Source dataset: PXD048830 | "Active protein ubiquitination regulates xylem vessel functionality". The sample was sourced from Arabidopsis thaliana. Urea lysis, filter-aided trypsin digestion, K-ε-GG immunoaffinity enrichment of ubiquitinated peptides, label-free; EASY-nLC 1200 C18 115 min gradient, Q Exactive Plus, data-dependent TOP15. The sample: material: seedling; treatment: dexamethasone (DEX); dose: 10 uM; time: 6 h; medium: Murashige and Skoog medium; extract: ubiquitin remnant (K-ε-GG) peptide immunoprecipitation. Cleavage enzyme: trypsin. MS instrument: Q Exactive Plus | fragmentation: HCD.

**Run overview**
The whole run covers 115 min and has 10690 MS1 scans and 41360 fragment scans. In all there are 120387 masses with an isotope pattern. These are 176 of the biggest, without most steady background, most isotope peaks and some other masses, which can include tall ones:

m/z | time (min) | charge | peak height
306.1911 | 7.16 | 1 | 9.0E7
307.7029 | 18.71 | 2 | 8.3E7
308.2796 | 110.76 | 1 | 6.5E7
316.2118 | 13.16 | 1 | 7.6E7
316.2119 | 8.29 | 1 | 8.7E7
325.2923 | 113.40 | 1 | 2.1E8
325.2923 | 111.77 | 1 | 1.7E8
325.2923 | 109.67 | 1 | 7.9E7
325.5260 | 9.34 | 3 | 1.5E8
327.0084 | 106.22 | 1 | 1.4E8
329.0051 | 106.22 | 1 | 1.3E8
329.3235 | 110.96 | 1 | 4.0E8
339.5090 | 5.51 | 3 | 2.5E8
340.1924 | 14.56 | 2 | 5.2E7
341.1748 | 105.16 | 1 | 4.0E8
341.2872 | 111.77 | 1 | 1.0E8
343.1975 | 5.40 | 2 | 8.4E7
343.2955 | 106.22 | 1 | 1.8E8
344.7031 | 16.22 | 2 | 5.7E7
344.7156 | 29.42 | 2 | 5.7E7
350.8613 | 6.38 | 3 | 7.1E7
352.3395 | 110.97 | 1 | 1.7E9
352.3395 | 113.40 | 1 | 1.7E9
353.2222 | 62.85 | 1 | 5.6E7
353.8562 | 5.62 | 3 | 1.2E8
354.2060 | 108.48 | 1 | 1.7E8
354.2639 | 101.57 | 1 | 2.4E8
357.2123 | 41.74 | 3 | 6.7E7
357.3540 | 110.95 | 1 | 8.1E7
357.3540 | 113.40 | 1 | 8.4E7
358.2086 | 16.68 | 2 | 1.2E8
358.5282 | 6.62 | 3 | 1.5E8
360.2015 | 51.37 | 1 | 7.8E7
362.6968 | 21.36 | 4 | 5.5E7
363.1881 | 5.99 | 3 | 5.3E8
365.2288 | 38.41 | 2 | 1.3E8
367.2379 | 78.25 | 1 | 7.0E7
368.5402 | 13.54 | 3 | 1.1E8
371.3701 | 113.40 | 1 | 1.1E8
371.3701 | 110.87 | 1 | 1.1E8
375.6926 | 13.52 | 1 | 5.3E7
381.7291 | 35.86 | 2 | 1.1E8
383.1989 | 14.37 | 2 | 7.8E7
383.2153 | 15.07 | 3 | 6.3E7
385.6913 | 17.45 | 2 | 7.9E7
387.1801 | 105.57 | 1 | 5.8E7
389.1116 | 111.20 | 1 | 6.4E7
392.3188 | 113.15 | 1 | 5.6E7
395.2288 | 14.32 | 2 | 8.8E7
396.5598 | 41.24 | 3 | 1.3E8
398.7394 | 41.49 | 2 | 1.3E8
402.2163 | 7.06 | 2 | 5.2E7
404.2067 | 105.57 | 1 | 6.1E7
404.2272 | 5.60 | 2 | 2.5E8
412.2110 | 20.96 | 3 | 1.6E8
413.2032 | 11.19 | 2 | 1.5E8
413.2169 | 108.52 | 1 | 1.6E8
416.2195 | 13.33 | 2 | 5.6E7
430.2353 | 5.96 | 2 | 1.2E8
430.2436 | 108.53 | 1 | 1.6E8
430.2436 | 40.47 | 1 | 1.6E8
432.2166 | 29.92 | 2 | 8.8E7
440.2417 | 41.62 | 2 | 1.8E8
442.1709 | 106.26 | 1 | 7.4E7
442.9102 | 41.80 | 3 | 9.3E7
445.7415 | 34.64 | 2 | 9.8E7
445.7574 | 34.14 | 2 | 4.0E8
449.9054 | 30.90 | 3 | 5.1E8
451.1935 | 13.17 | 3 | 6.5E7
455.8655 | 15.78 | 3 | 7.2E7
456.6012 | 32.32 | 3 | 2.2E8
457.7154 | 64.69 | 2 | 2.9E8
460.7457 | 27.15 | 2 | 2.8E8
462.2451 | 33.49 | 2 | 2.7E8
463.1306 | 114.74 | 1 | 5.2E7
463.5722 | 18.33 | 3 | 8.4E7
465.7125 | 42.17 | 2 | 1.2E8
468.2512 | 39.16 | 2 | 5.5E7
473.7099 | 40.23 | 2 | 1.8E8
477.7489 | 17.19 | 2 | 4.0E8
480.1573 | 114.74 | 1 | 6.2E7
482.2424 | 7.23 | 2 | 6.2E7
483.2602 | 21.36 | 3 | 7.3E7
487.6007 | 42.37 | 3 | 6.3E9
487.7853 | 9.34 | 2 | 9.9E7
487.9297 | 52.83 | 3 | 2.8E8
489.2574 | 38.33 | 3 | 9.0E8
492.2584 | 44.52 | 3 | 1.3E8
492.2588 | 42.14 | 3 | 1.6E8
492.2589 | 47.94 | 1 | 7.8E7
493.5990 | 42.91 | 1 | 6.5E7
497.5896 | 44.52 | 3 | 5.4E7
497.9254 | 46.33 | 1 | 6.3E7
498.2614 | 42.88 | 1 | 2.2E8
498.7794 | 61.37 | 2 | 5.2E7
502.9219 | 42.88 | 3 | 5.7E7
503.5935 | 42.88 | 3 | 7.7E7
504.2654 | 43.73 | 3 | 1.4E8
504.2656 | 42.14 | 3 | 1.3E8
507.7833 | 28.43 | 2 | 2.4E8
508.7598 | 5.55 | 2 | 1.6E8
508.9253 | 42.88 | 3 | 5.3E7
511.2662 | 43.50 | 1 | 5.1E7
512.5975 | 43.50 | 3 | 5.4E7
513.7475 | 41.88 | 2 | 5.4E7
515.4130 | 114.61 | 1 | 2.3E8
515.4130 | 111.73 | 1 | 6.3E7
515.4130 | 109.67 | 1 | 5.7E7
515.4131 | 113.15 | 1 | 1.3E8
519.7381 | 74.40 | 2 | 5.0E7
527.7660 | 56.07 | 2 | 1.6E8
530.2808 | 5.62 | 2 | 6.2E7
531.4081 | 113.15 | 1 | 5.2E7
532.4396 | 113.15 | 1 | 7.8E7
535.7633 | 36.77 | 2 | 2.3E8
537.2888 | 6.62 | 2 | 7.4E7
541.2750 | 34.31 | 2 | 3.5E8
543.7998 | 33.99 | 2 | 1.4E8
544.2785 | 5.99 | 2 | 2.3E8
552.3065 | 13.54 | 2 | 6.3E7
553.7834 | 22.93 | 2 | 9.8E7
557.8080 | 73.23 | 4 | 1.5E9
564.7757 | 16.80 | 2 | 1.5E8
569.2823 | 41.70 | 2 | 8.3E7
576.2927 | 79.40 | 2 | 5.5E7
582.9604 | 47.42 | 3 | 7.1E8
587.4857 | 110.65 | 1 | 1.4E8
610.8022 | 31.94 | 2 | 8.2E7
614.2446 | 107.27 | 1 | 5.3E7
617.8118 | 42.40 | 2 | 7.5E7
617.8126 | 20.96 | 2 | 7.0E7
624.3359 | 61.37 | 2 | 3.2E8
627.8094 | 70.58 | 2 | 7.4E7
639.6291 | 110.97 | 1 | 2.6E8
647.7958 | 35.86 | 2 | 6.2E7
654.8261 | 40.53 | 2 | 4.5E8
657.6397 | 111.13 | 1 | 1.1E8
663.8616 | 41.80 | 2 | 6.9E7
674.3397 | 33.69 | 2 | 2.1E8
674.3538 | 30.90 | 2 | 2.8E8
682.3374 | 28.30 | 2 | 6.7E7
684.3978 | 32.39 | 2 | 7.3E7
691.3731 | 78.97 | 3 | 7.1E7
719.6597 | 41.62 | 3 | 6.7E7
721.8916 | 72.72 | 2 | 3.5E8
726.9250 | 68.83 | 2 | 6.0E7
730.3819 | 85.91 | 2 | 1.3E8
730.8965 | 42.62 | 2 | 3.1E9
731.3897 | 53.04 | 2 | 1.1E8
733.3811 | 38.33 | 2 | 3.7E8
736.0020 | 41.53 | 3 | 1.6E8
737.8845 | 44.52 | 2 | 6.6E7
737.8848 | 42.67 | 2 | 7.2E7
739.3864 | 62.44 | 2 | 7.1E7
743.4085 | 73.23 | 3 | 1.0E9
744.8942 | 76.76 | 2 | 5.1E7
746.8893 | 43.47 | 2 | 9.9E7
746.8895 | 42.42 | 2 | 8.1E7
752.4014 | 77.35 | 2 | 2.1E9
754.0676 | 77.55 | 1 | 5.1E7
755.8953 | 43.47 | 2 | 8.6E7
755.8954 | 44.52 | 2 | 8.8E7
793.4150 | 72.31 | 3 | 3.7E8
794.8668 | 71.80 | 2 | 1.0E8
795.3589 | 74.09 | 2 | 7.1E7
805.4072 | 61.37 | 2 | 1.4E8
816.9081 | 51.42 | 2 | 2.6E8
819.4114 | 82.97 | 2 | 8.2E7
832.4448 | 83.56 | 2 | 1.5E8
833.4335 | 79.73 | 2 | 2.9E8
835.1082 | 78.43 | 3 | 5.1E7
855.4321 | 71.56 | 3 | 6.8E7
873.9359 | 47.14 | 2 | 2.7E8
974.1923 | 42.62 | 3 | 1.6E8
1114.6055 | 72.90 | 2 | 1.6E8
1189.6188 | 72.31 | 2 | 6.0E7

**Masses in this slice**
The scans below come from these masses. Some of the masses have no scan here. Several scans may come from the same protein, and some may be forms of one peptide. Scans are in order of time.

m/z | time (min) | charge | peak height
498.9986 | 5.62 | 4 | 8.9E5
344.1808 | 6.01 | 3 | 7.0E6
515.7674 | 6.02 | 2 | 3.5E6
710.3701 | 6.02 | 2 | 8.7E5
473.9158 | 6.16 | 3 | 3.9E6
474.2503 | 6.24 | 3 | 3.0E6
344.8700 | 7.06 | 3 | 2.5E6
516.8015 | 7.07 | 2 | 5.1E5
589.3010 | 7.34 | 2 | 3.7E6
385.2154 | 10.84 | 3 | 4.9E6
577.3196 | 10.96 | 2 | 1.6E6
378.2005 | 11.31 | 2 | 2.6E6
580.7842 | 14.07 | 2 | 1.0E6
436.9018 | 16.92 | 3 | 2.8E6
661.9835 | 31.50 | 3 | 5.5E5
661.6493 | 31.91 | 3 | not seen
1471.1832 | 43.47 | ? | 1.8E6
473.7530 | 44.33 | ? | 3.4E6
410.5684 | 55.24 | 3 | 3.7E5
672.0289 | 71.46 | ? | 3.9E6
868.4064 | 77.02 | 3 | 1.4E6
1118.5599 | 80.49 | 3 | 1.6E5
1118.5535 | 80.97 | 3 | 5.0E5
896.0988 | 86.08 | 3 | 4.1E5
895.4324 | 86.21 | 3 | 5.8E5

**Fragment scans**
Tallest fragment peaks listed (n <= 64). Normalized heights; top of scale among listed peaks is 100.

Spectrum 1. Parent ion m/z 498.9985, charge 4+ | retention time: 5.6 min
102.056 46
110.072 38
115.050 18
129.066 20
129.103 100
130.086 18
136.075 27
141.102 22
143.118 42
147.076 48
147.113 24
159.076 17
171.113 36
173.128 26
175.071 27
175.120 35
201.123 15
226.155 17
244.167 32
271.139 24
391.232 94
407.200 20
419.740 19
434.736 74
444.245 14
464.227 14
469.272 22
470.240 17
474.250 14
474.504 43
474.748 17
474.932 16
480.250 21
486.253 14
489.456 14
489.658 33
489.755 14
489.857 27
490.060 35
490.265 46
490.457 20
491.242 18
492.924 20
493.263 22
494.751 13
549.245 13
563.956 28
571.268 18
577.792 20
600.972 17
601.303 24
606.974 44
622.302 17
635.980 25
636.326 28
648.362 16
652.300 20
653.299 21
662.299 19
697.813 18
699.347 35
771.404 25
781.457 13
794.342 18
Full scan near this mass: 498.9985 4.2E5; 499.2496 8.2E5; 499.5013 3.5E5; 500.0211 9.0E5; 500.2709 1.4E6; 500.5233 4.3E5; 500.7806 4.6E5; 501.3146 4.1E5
Best match: SSEGHVK(+114.04)SGGGDPSKPQPK
Est. probability: 99%
Source protein: Protein NOI4 (NOI4, O22633)
What each peak is: 102.056 immonium E; 110.072 immonium H; 129.103 y1-H2O; 130.086 y1-NH3; 147.076 a2; 147.113 y1; 175.071 b2; 226.155 y2-H2O; 244.167 y2; 391.232 y7^2; 469.272 y4; 549.245 b11^2; 563.956 y16^3; 577.792 y12^2; 606.974 y17^3; 635.980 y18^3; 781.457 y7

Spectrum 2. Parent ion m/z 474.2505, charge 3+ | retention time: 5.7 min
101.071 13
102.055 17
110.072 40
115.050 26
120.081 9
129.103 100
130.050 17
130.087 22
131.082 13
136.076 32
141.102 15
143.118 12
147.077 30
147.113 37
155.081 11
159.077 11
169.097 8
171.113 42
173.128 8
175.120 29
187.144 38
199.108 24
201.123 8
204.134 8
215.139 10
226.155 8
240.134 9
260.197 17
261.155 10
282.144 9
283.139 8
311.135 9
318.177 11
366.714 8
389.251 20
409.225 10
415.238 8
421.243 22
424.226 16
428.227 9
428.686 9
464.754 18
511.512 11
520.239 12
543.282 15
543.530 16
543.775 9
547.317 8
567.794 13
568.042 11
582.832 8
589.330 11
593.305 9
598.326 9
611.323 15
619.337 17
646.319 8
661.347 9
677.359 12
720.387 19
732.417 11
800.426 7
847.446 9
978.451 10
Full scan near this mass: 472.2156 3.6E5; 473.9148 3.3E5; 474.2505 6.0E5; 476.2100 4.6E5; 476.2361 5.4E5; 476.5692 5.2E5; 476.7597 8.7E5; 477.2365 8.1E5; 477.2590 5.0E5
Best match: TPPTTTTTTEK(+114.04)K at M+1
Est. probability: 85%
Source protein: Expressed protein (At2g23120, Q8S8R1)
What each peak is: 102.055 immonium E; 129.103 y1-H2O; 130.087 y1-NH3; 147.113 y1; 171.113 a2; 199.108 b2; 389.251 y2; 611.323 y10^2; 619.337 y4; 720.387 y5

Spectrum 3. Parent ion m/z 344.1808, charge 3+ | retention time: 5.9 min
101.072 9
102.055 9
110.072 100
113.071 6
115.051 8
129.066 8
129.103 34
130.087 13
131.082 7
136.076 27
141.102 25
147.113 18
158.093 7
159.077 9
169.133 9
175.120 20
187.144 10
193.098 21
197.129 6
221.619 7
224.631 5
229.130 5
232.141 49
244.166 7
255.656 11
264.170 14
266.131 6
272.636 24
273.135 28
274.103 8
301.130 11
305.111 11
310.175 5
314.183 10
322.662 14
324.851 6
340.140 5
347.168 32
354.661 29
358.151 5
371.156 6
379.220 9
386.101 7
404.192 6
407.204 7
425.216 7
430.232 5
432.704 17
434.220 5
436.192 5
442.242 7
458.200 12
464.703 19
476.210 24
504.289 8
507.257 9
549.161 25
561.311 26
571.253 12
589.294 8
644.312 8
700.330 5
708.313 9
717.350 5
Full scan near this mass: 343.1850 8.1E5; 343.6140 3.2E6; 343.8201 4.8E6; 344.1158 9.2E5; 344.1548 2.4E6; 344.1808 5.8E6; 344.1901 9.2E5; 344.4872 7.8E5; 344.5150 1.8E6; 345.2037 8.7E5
Best match: TGDPVSGK(+114.04)R
Est. probability: 90%
Source protein: Amino acid permease 4 (AAP4, Q9FN04)
What each peak is: 131.082 a2; 158.093 y1-NH3; 159.077 b2; 175.120 y1; 229.130 y3-NH3^2; 274.103 b3; 371.156 b4; 379.220 y6^2; 561.311 y4

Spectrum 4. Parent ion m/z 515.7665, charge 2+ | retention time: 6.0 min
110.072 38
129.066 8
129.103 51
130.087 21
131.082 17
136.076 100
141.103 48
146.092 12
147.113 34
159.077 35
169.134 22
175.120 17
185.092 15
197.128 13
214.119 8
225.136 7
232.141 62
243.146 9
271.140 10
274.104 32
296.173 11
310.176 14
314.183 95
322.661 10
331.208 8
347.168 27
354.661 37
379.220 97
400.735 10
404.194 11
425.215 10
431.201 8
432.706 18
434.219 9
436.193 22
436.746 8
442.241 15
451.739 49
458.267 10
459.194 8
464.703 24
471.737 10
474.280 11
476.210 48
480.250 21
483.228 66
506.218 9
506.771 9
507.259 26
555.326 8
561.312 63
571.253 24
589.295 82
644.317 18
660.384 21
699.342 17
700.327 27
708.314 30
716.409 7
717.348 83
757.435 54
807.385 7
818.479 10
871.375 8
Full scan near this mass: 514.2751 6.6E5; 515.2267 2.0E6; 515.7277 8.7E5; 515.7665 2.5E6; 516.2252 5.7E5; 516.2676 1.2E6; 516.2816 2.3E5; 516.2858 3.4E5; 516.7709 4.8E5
Same neutral mass as scan 3, at another charge and at about the same time. Recurring here: that scan's b2, b3, y1, y4 and y6^2.
Best match: TGDPVSGK(+114.04)R
Est. probability: 99%
Source protein: Amino acid permease 4 (AAP4, Q9FN04)
What each peak is: 131.082 a2; 159.077 b2; 175.120 y1; 274.104 b3; 379.220 y6^2; 474.280 y3; 507.259 precursor-NH3^2; 561.312 y4; 660.384 y5; 757.435 y6

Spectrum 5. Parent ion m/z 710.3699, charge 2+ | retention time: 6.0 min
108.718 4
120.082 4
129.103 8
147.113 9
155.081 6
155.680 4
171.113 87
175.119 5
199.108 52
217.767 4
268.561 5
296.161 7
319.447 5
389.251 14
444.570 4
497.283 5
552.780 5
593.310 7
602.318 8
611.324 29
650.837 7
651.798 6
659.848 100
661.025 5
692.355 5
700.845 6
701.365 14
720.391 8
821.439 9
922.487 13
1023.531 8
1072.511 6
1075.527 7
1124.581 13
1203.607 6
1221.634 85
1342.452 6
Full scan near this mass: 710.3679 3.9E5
Best match: TPPTTTTTTEK(+114.04)K
Est. probability: 99%
Source protein: Expressed protein (At2g23120, Q8S8R1)
What each peak is: 129.103 y1-H2O; 147.113 y1; 171.113 a2; 199.108 b2; 296.161 b3; 389.251 y2; 602.318 y4-NH3; 611.324 y10^2; 650.837 y11-H2O^2; 659.848 y11^2; 701.365 precursor-H2O^2; 720.391 y5; 821.439 y6; 922.487 y7; 1023.531 y8; 1124.581 y9; 1221.634 y10

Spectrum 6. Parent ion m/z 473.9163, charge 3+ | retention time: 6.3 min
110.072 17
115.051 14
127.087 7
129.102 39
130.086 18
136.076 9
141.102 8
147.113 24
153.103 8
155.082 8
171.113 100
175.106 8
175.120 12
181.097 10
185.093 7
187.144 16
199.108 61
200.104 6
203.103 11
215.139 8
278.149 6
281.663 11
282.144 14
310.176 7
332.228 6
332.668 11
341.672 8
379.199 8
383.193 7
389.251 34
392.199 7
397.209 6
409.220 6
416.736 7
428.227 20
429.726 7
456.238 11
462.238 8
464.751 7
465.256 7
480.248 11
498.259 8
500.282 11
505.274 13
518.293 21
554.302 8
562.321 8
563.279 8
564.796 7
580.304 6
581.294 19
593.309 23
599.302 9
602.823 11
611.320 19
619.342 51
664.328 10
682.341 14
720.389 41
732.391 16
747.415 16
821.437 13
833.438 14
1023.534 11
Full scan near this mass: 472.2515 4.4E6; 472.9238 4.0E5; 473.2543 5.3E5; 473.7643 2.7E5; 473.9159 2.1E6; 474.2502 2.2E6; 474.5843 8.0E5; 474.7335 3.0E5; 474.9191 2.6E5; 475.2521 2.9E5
The same neutral mass as scan 5, at another charge and at about the same time. The peaks in common include scan 5's b2, y1, y2, y5, y6, y8 and y10^2.
Best match: TPPTTTTTTEK(+114.04)K
Est. probability: 95%
Source protein: Expressed protein (At2g23120, Q8S8R1)
What each peak is: 129.102 y1-H2O; 130.086 y1-NH3; 147.113 y1; 171.113 a2; 181.097 b2-H2O; 185.093 int. TT-H2O; 199.108 b2; 203.103 int. TT; 278.149 b3-H2O; 310.176 y4^2; 379.199 b4-H2O; 389.251 y2; 397.209 b4; 480.248 b5-H2O; 498.259 b5; 500.282 y3-H2O; 518.293 y3; 581.294 b6-H2O; 599.302 b6; 611.320 y10^2; 619.342 y4; 682.341 b7-H2O; 720.389 y5; 821.437 y6; 1023.534 y8

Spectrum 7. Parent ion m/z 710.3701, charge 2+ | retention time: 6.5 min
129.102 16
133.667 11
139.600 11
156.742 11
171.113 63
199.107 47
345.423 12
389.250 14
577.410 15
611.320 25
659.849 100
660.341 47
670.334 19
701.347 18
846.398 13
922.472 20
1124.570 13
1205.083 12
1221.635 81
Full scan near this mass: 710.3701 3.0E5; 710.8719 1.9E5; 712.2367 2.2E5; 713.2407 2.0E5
Same precursor as scan 5. Shared peaks include scan 5's b2, y2, y7, y9, y10, y10^2 and y11^2.
Best match: TPPTTTTTTEK(+114.04)K
Est. probability: 90%
Source protein: Expressed protein (At2g23120, Q8S8R1)
What each peak is: 129.102 y1-H2O; 171.113 a2; 199.107 b2; 389.250 y2; 611.320 y10^2; 659.849 y11^2; 922.472 y7; 1124.570 y9; 1221.635 y10

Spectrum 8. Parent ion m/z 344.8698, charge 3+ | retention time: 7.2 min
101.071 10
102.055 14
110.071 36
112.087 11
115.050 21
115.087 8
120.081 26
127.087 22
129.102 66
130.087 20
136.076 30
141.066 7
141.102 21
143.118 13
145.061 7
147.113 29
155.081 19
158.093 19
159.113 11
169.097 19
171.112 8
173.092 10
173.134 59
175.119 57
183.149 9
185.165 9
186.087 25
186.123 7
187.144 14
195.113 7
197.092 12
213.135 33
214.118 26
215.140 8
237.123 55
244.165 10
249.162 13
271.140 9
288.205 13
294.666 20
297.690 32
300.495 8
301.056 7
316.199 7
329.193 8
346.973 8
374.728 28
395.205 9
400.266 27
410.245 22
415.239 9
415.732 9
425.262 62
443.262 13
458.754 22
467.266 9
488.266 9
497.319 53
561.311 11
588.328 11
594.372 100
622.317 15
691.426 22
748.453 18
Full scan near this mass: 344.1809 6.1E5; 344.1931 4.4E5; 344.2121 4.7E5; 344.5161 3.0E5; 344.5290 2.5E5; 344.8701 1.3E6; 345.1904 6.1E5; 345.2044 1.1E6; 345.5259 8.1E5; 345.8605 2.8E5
Best match: VNAGPPPPKR
Est. probability: 99%
Source protein: RNA-binding protein CP29B, chloroplastic (CP29B, Q9ZUU4) (or a close relative)
What each peak is: 112.087 immonium R-NH3; 158.093 y1-NH3; 175.119 y1; 186.123 a2; 197.092 b2-NH3; 214.118 b2; 249.162 y4^2; 297.690 y5^2; 374.728 y7^2; 400.266 y3; 410.245 y8^2; 458.754 y9-NH3^2; 467.266 y9^2; 497.319 y4; 594.372 y5; 691.426 y6; 748.453 y7

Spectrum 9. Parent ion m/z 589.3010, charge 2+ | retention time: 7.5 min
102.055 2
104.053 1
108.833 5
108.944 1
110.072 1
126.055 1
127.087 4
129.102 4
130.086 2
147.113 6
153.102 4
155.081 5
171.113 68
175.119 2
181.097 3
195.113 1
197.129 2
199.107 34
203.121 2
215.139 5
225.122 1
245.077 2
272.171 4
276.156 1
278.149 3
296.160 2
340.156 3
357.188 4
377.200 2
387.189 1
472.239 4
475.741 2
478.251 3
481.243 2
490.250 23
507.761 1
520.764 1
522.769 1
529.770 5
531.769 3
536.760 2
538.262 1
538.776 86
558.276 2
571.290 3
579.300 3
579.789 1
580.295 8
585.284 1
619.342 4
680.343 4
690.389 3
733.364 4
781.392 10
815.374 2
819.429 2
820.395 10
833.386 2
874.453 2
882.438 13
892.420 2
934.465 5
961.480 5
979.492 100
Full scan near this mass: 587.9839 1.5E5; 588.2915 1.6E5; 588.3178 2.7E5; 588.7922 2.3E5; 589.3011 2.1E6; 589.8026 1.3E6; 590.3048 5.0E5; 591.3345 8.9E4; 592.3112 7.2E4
Relative to scan 5, this peptide measures about 242.14 Da lighter. The peaks in common include that scan's b2, b3 and y1. Moved by the same mass: that scan's y5 to 478.251 (y4 here), y6 to 579.300 (y5 here), y7 to 680.343 (y6 here), y8 to 781.392 (y7 here), y9 to 882.438 (y8 here).
Best match: TPPTTTTTTEK
Est. probability: 99%
Source protein: Expressed protein (At2g23120, Q8S8R1)
What each peak is: 102.055 immonium E; 129.102 y1-H2O; 130.086 y1-NH3; 147.113 y1; 171.113 a2; 181.097 b2-H2O; 195.113 int. PP; 199.107 b2; 276.156 y2; 278.149 b3-H2O; 296.160 b3; 377.200 y3; 478.251 y4; 481.243 y9-H2O^2; 490.250 y9^2; 529.770 y10-H2O^2; 538.776 y10^2; 579.300 y5; 580.295 precursor-H2O^2; 680.343 y6; 781.392 y7; 882.438 y8; 961.480 y9-H2O; 979.492 y9

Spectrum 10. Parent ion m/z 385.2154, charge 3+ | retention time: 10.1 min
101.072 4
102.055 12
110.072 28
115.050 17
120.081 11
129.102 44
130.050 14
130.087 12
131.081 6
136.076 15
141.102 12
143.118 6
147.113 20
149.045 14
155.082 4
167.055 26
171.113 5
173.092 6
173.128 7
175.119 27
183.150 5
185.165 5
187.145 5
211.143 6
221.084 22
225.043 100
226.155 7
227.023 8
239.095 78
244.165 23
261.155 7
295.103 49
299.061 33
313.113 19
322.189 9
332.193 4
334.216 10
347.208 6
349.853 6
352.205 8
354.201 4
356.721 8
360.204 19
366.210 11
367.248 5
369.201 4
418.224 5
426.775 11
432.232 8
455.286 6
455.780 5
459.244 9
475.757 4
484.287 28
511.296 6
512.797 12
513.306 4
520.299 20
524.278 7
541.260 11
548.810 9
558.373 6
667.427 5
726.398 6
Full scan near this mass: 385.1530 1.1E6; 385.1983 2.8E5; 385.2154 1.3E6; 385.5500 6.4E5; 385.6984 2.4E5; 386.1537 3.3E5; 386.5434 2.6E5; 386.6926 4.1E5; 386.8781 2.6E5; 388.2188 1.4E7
Best match: (+42.01)-SDK(+114.04)GRPLPK
Est. probability: 90%
Source protein: Protein NOI4 (NOI4, O22633)
What each peak is: 102.055 a1; 129.102 y1-H2O; 130.050 b1; 130.087 y1-NH3; 147.113 y1; 226.155 y2-H2O; 244.165 y2; 334.216 y6^2; 455.286 y7^2; 512.797 y8^2; 667.427 y6

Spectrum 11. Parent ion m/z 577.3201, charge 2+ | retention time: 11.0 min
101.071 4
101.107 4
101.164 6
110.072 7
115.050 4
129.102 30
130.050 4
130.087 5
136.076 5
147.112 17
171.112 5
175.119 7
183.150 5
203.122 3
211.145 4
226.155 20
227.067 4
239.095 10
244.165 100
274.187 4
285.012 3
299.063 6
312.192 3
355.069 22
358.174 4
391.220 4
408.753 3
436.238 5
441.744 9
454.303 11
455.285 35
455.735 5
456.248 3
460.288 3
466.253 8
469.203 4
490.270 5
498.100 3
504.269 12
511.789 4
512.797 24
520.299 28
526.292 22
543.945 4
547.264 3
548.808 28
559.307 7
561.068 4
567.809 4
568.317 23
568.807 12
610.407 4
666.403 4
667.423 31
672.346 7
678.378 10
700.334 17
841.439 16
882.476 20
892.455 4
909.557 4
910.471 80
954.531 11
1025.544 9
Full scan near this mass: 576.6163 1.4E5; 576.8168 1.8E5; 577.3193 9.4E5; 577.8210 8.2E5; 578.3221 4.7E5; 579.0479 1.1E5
The same neutral mass as scan 10, in a different charge state. Shared peaks include scan 10's b1, y1, y2, y6, y7^2 and y8^2.
Best match: (+42.01)-SDK(+114.04)GRPLPK
Est. probability: 99%
Source protein: Protein NOI4 (NOI4, O22633)
What each peak is: 101.107 immonium K; 129.102 y1-H2O; 130.050 b1; 130.087 y1-NH3; 147.112 y1; 183.150 int. PL-CO; 211.145 int. PL; 226.155 y2-H2O; 227.067 b2-H2O; 244.165 y2; 358.174 int. DK(+114.04); 454.303 y4; 455.285 y7^2; 455.735 b7^2; 469.203 b3-H2O; 504.269 b8^2; 512.797 y8^2; 568.317 precursor-H2O^2; 568.807 precursor-NH3^2; 610.407 y5; 667.423 y6; 700.334 b5; 882.476 a7; 892.455 b7-H2O; 909.557 y7; 910.471 b7

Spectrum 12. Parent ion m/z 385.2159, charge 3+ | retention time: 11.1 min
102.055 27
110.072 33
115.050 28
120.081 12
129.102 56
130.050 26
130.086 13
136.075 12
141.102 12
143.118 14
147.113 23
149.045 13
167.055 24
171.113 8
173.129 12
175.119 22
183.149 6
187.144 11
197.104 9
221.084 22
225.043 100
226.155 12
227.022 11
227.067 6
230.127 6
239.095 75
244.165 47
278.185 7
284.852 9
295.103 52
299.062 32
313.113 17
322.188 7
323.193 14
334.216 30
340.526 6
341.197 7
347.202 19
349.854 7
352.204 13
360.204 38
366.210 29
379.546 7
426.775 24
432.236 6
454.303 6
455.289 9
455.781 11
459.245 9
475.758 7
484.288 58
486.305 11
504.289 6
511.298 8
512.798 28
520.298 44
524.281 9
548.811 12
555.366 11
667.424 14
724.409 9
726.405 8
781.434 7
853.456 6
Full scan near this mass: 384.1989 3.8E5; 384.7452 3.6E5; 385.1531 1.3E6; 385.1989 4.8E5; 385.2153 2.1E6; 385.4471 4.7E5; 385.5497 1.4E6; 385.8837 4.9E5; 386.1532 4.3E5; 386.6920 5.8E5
Same neutral mass as scan 11, in a different charge state and at about the same time. Recurring here: scan 11's b1, y1, y2, y4, y6, y7^2 and y8^2.
Best match: (+42.01)-SDK(+114.04)GRPLPK
Est. probability: 99%
Source protein: Protein NOI4 (NOI4, O22633)
What each peak is: 102.055 a1; 129.102 y1-H2O; 130.050 b1; 130.086 y1-NH3; 147.113 y1; 226.155 y2-H2O; 227.067 b2-H2O; 244.165 y2; 334.216 y6^2; 454.303 y4; 455.289 y7^2; 504.289 y8-NH3^2; 512.798 y8^2; 667.424 y6

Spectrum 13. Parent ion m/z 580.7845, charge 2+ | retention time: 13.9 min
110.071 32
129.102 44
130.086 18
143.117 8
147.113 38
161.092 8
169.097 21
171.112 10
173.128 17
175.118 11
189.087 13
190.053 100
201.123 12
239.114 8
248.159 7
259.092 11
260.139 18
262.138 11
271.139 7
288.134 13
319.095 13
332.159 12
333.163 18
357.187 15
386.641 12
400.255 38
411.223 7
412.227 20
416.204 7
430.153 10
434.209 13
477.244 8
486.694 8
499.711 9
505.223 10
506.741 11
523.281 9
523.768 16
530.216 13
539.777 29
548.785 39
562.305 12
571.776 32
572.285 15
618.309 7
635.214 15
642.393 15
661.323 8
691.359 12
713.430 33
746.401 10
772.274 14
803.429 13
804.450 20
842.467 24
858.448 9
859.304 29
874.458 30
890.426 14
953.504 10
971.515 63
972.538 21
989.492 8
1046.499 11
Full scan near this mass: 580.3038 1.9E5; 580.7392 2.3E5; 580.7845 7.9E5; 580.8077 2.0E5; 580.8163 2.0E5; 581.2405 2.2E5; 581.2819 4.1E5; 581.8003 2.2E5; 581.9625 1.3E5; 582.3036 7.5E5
Best match: (+42.01)-M(+15.99)EEAK(+114.04)GPVK
Est. probability: 99%
Source protein: Stress-response A/B barrel domain-containing protein HS1 (HS1, Q9LUV2)
What each peak is: 129.102 y1-H2O; 130.086 y1-NH3; 147.113 y1; 190.053 b1; 319.095 b2; 400.255 y4; 548.785 precursor-CH4SO^2; 571.776 precursor-H2O^2; 642.393 y5; 713.430 y6; 842.467 y7; 953.504 y8-H2O; 971.515 y8
Probably mixed in: TWAGKEENVK (2+, m/z 581.30): 288.134 b2; 618.309 y5; 746.401 y6; 803.429 y7; 874.458 y8

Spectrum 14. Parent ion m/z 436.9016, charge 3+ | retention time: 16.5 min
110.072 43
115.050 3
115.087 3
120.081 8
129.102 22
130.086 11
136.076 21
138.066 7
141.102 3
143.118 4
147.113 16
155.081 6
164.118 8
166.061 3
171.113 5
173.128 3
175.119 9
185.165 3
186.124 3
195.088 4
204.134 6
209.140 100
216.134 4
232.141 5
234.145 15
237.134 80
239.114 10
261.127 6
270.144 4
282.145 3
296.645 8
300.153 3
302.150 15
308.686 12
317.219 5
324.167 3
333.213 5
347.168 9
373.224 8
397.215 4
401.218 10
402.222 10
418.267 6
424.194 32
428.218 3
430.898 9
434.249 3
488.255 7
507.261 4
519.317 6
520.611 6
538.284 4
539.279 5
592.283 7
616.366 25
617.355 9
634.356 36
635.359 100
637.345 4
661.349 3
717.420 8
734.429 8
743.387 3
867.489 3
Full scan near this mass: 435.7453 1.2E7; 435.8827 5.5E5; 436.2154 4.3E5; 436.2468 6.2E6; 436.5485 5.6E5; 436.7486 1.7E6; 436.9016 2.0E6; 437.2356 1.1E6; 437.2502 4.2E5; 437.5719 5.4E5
Best match: THGQPATPTTLGK
Est. probability: 99%
Source protein: Adenylosuccinate lyase (At4g18440, Q8RY94)
What each peak is: 110.072 immonium H; 129.102 y1-H2O; 130.086 y1-NH3; 147.113 y1; 186.124 y2-H2O; 204.134 y2; 239.114 b2; 261.127 b5^2; 270.144 int. PAT; 282.145 int. TPT-H2O; 296.645 b6^2; 300.153 int. TPT; 308.686 y6^2; 317.219 y3; 347.168 b7^2; 418.267 y4; 424.194 b4; 430.898 precursor-H2O^3; 434.249 y9-H2O^2; 519.317 y5; 592.283 b6; 616.366 y6; 717.420 y7; 867.489 y9-H2O

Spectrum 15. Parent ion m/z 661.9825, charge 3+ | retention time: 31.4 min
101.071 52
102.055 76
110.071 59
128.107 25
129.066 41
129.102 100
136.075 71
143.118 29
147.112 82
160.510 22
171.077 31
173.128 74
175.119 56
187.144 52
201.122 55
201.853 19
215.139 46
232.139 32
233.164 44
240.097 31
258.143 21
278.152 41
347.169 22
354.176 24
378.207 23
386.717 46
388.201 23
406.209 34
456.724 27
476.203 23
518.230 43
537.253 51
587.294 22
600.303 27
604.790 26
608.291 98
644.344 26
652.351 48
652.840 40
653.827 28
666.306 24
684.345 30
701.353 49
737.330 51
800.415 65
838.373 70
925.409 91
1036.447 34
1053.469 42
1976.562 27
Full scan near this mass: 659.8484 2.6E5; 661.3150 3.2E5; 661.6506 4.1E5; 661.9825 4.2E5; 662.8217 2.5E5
Best match: VTK(+114.04)GSNVEQSTEAMQMK at M+2
Est. probability: 99%
Source protein: Cellulose synthase A catalytic subunit 6 [UDP-forming] (CESA6, Q94JQ6)
What each peak is: 101.071 immonium Q; 102.055 immonium E; 129.102 y1-H2O; 147.112 y1; 173.128 a2; 201.122 b2; 278.152 y2; 388.201 y3-H2O; 406.209 y3; 456.724 b8-NH3^2; 518.230 y9-H2O^2; 537.253 y4; 608.291 y5; 701.353 b6; 737.330 y6; 800.415 b7; 838.373 y7; 925.409 y8; 1036.447 y9-NH3; 1053.469 y9

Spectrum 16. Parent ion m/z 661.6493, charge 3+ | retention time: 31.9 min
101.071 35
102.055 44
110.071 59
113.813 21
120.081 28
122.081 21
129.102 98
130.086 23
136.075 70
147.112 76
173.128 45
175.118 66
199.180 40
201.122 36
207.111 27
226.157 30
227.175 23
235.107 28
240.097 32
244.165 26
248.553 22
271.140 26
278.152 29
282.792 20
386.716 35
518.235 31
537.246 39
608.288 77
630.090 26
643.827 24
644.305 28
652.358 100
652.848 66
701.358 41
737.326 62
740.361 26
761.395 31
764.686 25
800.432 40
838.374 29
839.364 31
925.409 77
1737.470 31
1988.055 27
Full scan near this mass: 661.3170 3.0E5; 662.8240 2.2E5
Best match: VTK(+114.04)GSNVEQSTEAMQMK at M+1
Est. probability: 99%
Source protein: Cellulose synthase A catalytic subunit 6 [UDP-forming] (CESA6, Q94JQ6)
What each peak is: 101.071 immonium Q; 102.055 immonium E; 129.102 y1-H2O; 130.086 y1-NH3; 147.112 y1; 173.128 a2; 201.122 b2; 278.152 y2; 518.235 y9-H2O^2; 537.246 y4; 608.288 y5; 701.358 b6; 737.326 y6; 800.432 b7; 838.374 y7; 925.409 y8

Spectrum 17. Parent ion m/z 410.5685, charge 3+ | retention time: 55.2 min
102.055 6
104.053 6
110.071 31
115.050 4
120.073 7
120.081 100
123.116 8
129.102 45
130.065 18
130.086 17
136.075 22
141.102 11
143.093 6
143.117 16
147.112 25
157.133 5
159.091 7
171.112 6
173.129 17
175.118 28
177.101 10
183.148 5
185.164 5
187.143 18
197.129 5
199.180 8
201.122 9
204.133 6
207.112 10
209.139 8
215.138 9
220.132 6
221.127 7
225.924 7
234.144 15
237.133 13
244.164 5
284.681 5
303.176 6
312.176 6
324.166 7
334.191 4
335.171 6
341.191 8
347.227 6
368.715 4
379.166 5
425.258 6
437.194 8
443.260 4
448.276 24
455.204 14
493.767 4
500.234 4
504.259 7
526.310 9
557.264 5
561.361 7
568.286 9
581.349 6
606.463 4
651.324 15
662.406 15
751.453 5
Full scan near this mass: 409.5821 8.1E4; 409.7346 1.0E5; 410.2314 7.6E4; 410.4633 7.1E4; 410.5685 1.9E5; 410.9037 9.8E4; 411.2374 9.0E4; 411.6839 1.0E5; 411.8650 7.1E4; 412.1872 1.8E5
Best match: HVSMITITLSK
Est. probability: 99%
Source protein: hypothetical protein (AT9943_LOCUS1748, A0A7G2DUN1)
What each peak is: 104.053 immonium M; 110.071 immonium H; 129.102 y1-H2O; 130.086 y1-NH3; 147.112 y1; 209.139 a2; 234.144 y2; 237.133 b2; 324.166 b3; 335.171 b6^2; 347.227 y3; 437.194 b4-H2O; 448.276 y4; 455.204 b4; 561.361 y5; 568.286 b5; 651.324 b6-H2O; 662.406 y6

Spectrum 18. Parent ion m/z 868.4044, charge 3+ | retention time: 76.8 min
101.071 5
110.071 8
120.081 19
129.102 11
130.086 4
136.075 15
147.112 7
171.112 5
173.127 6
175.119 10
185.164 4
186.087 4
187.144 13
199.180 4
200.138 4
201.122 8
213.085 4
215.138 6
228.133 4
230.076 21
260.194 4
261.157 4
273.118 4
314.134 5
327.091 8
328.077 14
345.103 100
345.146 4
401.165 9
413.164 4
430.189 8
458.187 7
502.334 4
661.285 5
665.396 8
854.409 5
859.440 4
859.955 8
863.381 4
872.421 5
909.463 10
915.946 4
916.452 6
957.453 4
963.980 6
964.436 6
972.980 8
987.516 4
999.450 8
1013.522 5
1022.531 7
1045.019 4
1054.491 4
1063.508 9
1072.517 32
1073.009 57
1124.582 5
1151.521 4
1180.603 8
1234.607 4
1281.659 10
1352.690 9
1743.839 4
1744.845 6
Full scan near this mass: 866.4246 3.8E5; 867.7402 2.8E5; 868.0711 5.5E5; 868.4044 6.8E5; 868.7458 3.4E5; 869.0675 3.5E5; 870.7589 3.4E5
Best match: DNDLPTDSPYMATGTLEDYK(+114.04)LK at M+2
Est. probability: 99%
Source protein: Expressed protein (At2g23120, Q8S8R1)
What each peak is: 129.102 y1-H2O; 130.086 y1-NH3; 136.075 immonium Y; 147.112 y1; 187.144 int. TL-CO; 215.138 int. TL; 230.076 b2; 260.194 y2; 314.134 int. PTD; 327.091 b3-H2O; 328.077 b3-NH3; 345.103 b3; 401.165 int. PTDS; 430.189 a4; 458.187 b4; 502.334 y3; 665.396 y4; 872.421 y14^2; 909.463 y6; 915.946 y15^2; 916.452 y15^2 13C; 964.436 y16-H2O^2; 1022.531 y7; 1063.508 y18-H2O^2; 1072.517 y18^2; 1073.009 y18^2 13C; 1180.603 y9; 1234.607 y21-H2O^2; 1281.659 y10; 1352.690 y11; 1743.839 y14; 1744.845 y14 13C

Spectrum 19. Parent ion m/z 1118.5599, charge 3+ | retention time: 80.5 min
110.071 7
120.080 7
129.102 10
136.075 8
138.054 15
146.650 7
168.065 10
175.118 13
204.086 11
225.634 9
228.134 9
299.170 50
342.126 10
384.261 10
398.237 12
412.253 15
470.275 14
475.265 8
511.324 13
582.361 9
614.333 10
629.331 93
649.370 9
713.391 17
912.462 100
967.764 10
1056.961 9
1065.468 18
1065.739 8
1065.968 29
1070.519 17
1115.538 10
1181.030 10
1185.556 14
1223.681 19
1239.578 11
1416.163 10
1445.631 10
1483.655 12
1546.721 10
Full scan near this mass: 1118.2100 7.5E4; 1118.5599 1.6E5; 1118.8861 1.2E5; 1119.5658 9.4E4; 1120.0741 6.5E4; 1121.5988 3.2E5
Best match: INALVATAQK(+114.04)VPEDGWTMQDGTPWPGNSVR at M+1
Est. probability: 85%
Source protein: Cellulose synthase A catalytic subunit 6 [UDP-forming] (CESA6, Q94JQ6)
What each peak is: 175.118 y1; 228.134 b2; 299.170 b3; 342.126 int. PED; 384.261 a4; 398.237 int. NALV; 412.253 b4; 475.265 y4; 511.324 b5; 582.361 b6; 629.331 y6; 912.462 y8; 1056.961 y19-NH3^2; 1065.468 y19^2; 1065.968 y19^2 13C; 1070.519 y10; 1185.556 y11

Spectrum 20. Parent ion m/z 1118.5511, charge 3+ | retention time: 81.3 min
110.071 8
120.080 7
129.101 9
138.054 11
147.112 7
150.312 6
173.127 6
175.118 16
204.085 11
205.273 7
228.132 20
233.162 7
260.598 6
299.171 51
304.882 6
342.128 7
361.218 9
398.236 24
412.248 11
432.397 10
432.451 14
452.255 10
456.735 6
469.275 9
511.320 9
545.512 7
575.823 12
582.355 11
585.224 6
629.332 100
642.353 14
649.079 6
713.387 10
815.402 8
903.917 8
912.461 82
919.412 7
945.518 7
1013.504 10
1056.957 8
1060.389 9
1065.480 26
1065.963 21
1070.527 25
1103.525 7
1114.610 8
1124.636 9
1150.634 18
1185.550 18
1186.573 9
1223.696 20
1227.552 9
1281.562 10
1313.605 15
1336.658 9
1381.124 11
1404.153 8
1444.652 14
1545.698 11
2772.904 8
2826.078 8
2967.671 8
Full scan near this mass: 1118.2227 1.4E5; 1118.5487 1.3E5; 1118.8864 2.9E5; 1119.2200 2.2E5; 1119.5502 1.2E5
Best match: INALVATAQK(+114.04)VPEDGWTMQDGTPWPGNSVR at M+1
Est. probability: 99%
Source protein: Cellulose synthase A catalytic subunit 6 [UDP-forming] (CESA6, Q94JQ6)
What each peak is: 175.118 y1; 228.132 b2; 299.171 b3; 342.128 int. PED; 361.218 y3; 398.236 int. NALV; 412.248 b4; 456.735 y8^2; 511.320 b5; 582.355 b6; 585.224 int. PEDGW; 629.332 y6; 815.402 y7; 912.461 y8; 1013.504 y9; 1056.957 y19-NH3^2; 1070.527 y10; 1124.636 b10; 1185.550 y11; 1223.696 b11; 1227.552 y21-NH3^2; 1313.605 y12; 1444.652 y13; 1545.698 y14

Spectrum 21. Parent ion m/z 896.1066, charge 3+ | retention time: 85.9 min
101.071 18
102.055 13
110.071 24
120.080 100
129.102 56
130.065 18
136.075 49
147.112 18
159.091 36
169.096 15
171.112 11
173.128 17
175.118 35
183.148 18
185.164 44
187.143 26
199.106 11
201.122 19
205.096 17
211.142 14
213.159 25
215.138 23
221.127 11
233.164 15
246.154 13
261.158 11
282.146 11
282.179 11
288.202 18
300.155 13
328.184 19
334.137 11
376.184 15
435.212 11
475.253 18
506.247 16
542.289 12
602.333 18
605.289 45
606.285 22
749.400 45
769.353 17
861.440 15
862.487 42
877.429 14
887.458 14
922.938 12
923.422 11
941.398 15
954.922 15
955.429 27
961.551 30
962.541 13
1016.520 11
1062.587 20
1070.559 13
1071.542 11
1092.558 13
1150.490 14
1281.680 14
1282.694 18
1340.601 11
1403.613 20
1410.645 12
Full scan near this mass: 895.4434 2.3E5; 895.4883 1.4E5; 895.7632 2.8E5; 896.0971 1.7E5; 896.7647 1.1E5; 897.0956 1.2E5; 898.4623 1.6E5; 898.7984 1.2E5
Best match: FGEWDVNDPASAEGFTVIFNK(+114.04)AR at M+2
Est. probability: 85%
Not ruled out: FGEWDVN(+0.98)DPASAEGFTVIFNK(+114.04)AR at M+1 5%
Source protein: Protein NOI4 (NOI4, O22633)
What each peak is (best match): 102.055 immonium E; 120.080 immonium F; 159.091 immonium W; 175.118 y1; 205.096 b2; 246.154 y2; 334.137 b3; 602.333 y4; 749.400 y5; 861.440 y15^2; 862.487 y6; 961.551 y7

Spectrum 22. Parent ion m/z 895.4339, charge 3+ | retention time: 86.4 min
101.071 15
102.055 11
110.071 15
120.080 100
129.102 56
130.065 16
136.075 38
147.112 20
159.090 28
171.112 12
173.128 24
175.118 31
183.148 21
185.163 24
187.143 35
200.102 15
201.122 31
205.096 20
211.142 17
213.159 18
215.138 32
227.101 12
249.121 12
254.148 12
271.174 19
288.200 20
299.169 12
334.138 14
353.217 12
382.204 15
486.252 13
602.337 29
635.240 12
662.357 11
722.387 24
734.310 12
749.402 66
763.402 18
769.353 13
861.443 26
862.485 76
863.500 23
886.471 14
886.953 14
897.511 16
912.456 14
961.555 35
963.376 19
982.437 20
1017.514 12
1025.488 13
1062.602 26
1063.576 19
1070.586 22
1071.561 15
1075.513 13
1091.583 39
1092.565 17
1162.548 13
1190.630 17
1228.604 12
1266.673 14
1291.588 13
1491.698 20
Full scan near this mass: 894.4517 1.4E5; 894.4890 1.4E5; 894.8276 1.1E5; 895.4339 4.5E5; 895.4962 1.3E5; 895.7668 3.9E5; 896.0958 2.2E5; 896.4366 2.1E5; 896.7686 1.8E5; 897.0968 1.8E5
Best match: FGEWDVNDPASAEGFTVIFNK(+114.04)AR
Est. probability: 99%
Source protein: Protein NOI4 (NOI4, O22633)
What each peak is: 102.055 immonium E; 120.080 immonium F; 159.090 immonium W; 175.118 y1; 205.096 b2; 334.138 b3; 602.337 y4; 635.240 b5; 734.310 b6; 749.402 y5; 861.443 y15^2; 862.485 y6; 961.555 y7; 963.376 b8; 1062.602 y8; 1266.673 y10

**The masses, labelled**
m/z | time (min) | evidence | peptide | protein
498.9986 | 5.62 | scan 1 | SSEGHVK(+114.04)SGGGDPSKPQPK | NOI4
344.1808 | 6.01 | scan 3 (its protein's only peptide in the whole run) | TGDPVSGK(+114.04)R | AAP4 (rests on one peptide)
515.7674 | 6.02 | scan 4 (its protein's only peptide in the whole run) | TGDPVSGK(+114.04)R | AAP4 (rests on one peptide)
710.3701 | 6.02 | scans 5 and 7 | TPPTTTTTTEK(+114.04)K | Expressed protein (Q8S8R1)
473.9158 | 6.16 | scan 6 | TPPTTTTTTEK(+114.04)K | Expressed protein (Q8S8R1)
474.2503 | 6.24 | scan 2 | TPPTTTTTTEK(+114.04)K at M+1 | Expressed protein (Q8S8R1)
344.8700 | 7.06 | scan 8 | VNAGPPPPKR | CP29B (or a close relative)
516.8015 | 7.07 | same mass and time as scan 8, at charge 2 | VNAGPPPPKR | CP29B (or a close relative)
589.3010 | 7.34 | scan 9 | TPPTTTTTTEK | Expressed protein (Q8S8R1)
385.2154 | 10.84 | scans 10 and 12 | (+42.01)-SDK(+114.04)GRPLPK | NOI4
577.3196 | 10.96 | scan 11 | (+42.01)-SDK(+114.04)GRPLPK | NOI4
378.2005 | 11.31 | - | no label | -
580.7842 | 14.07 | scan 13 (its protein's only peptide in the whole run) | (+42.01)-M(+15.99)EEAK(+114.04)GPVK | HS1 (rests on one peptide)
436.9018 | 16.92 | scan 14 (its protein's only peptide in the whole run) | THGQPATPTTLGK | Adenylosuccinate lyase (Q8RY94) (rests on one peptide)
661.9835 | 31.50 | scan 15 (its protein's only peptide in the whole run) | VTK(+114.04)GSNVEQSTEAMQMK at M+2 | CESA6 (rests on one peptide)
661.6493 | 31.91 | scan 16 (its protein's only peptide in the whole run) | VTK(+114.04)GSNVEQSTEAMQMK at M+1 | CESA6 (rests on one peptide)
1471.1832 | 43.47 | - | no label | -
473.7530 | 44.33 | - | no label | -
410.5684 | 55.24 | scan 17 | HVSMITITLSK | hypothetical protein (A0A7G2DUN1)
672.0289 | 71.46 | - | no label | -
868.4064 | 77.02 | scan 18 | DNDLPTDSPYMATGTLEDYK(+114.04)LK at M+2 | Expressed protein (Q8S8R1)
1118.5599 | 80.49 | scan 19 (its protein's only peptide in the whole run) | INALVATAQK(+114.04)VPEDGWTMQDGTPWPGNSVR at M+1 | CESA6 (rests on one peptide)
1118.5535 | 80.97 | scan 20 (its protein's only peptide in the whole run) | INALVATAQK(+114.04)VPEDGWTMQDGTPWPGNSVR at M+1 | CESA6 (rests on one peptide)
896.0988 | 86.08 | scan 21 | FGEWDVNDPASAEGFTVIFNK(+114.04)AR at M+2 | NOI4
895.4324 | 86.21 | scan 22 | FGEWDVNDPASAEGFTVIFNK(+114.04)AR | NOI4

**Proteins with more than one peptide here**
- Scans 1, 10, 11, 12, 21 and 22: 3 peptides of Protein NOI4 (NOI4, O22633). These scans cover residues 2-33 and 48-66 of its 79 residues.
- Scans 2, 5, 6, 7, 9 and 18: 3 peptides of Expressed protein (At2g23120, Q8S8R1). These scans cover residues 6-17 and 23-44 of its 83 residues.
- Scans 15, 16, 19 and 20: 2 peptides of Cellulose synthase A catalytic subunit 6 [UDP-forming] (CESA6, Q94JQ6). These scans cover residues 467-496 and 706-722 of its 1084 residues.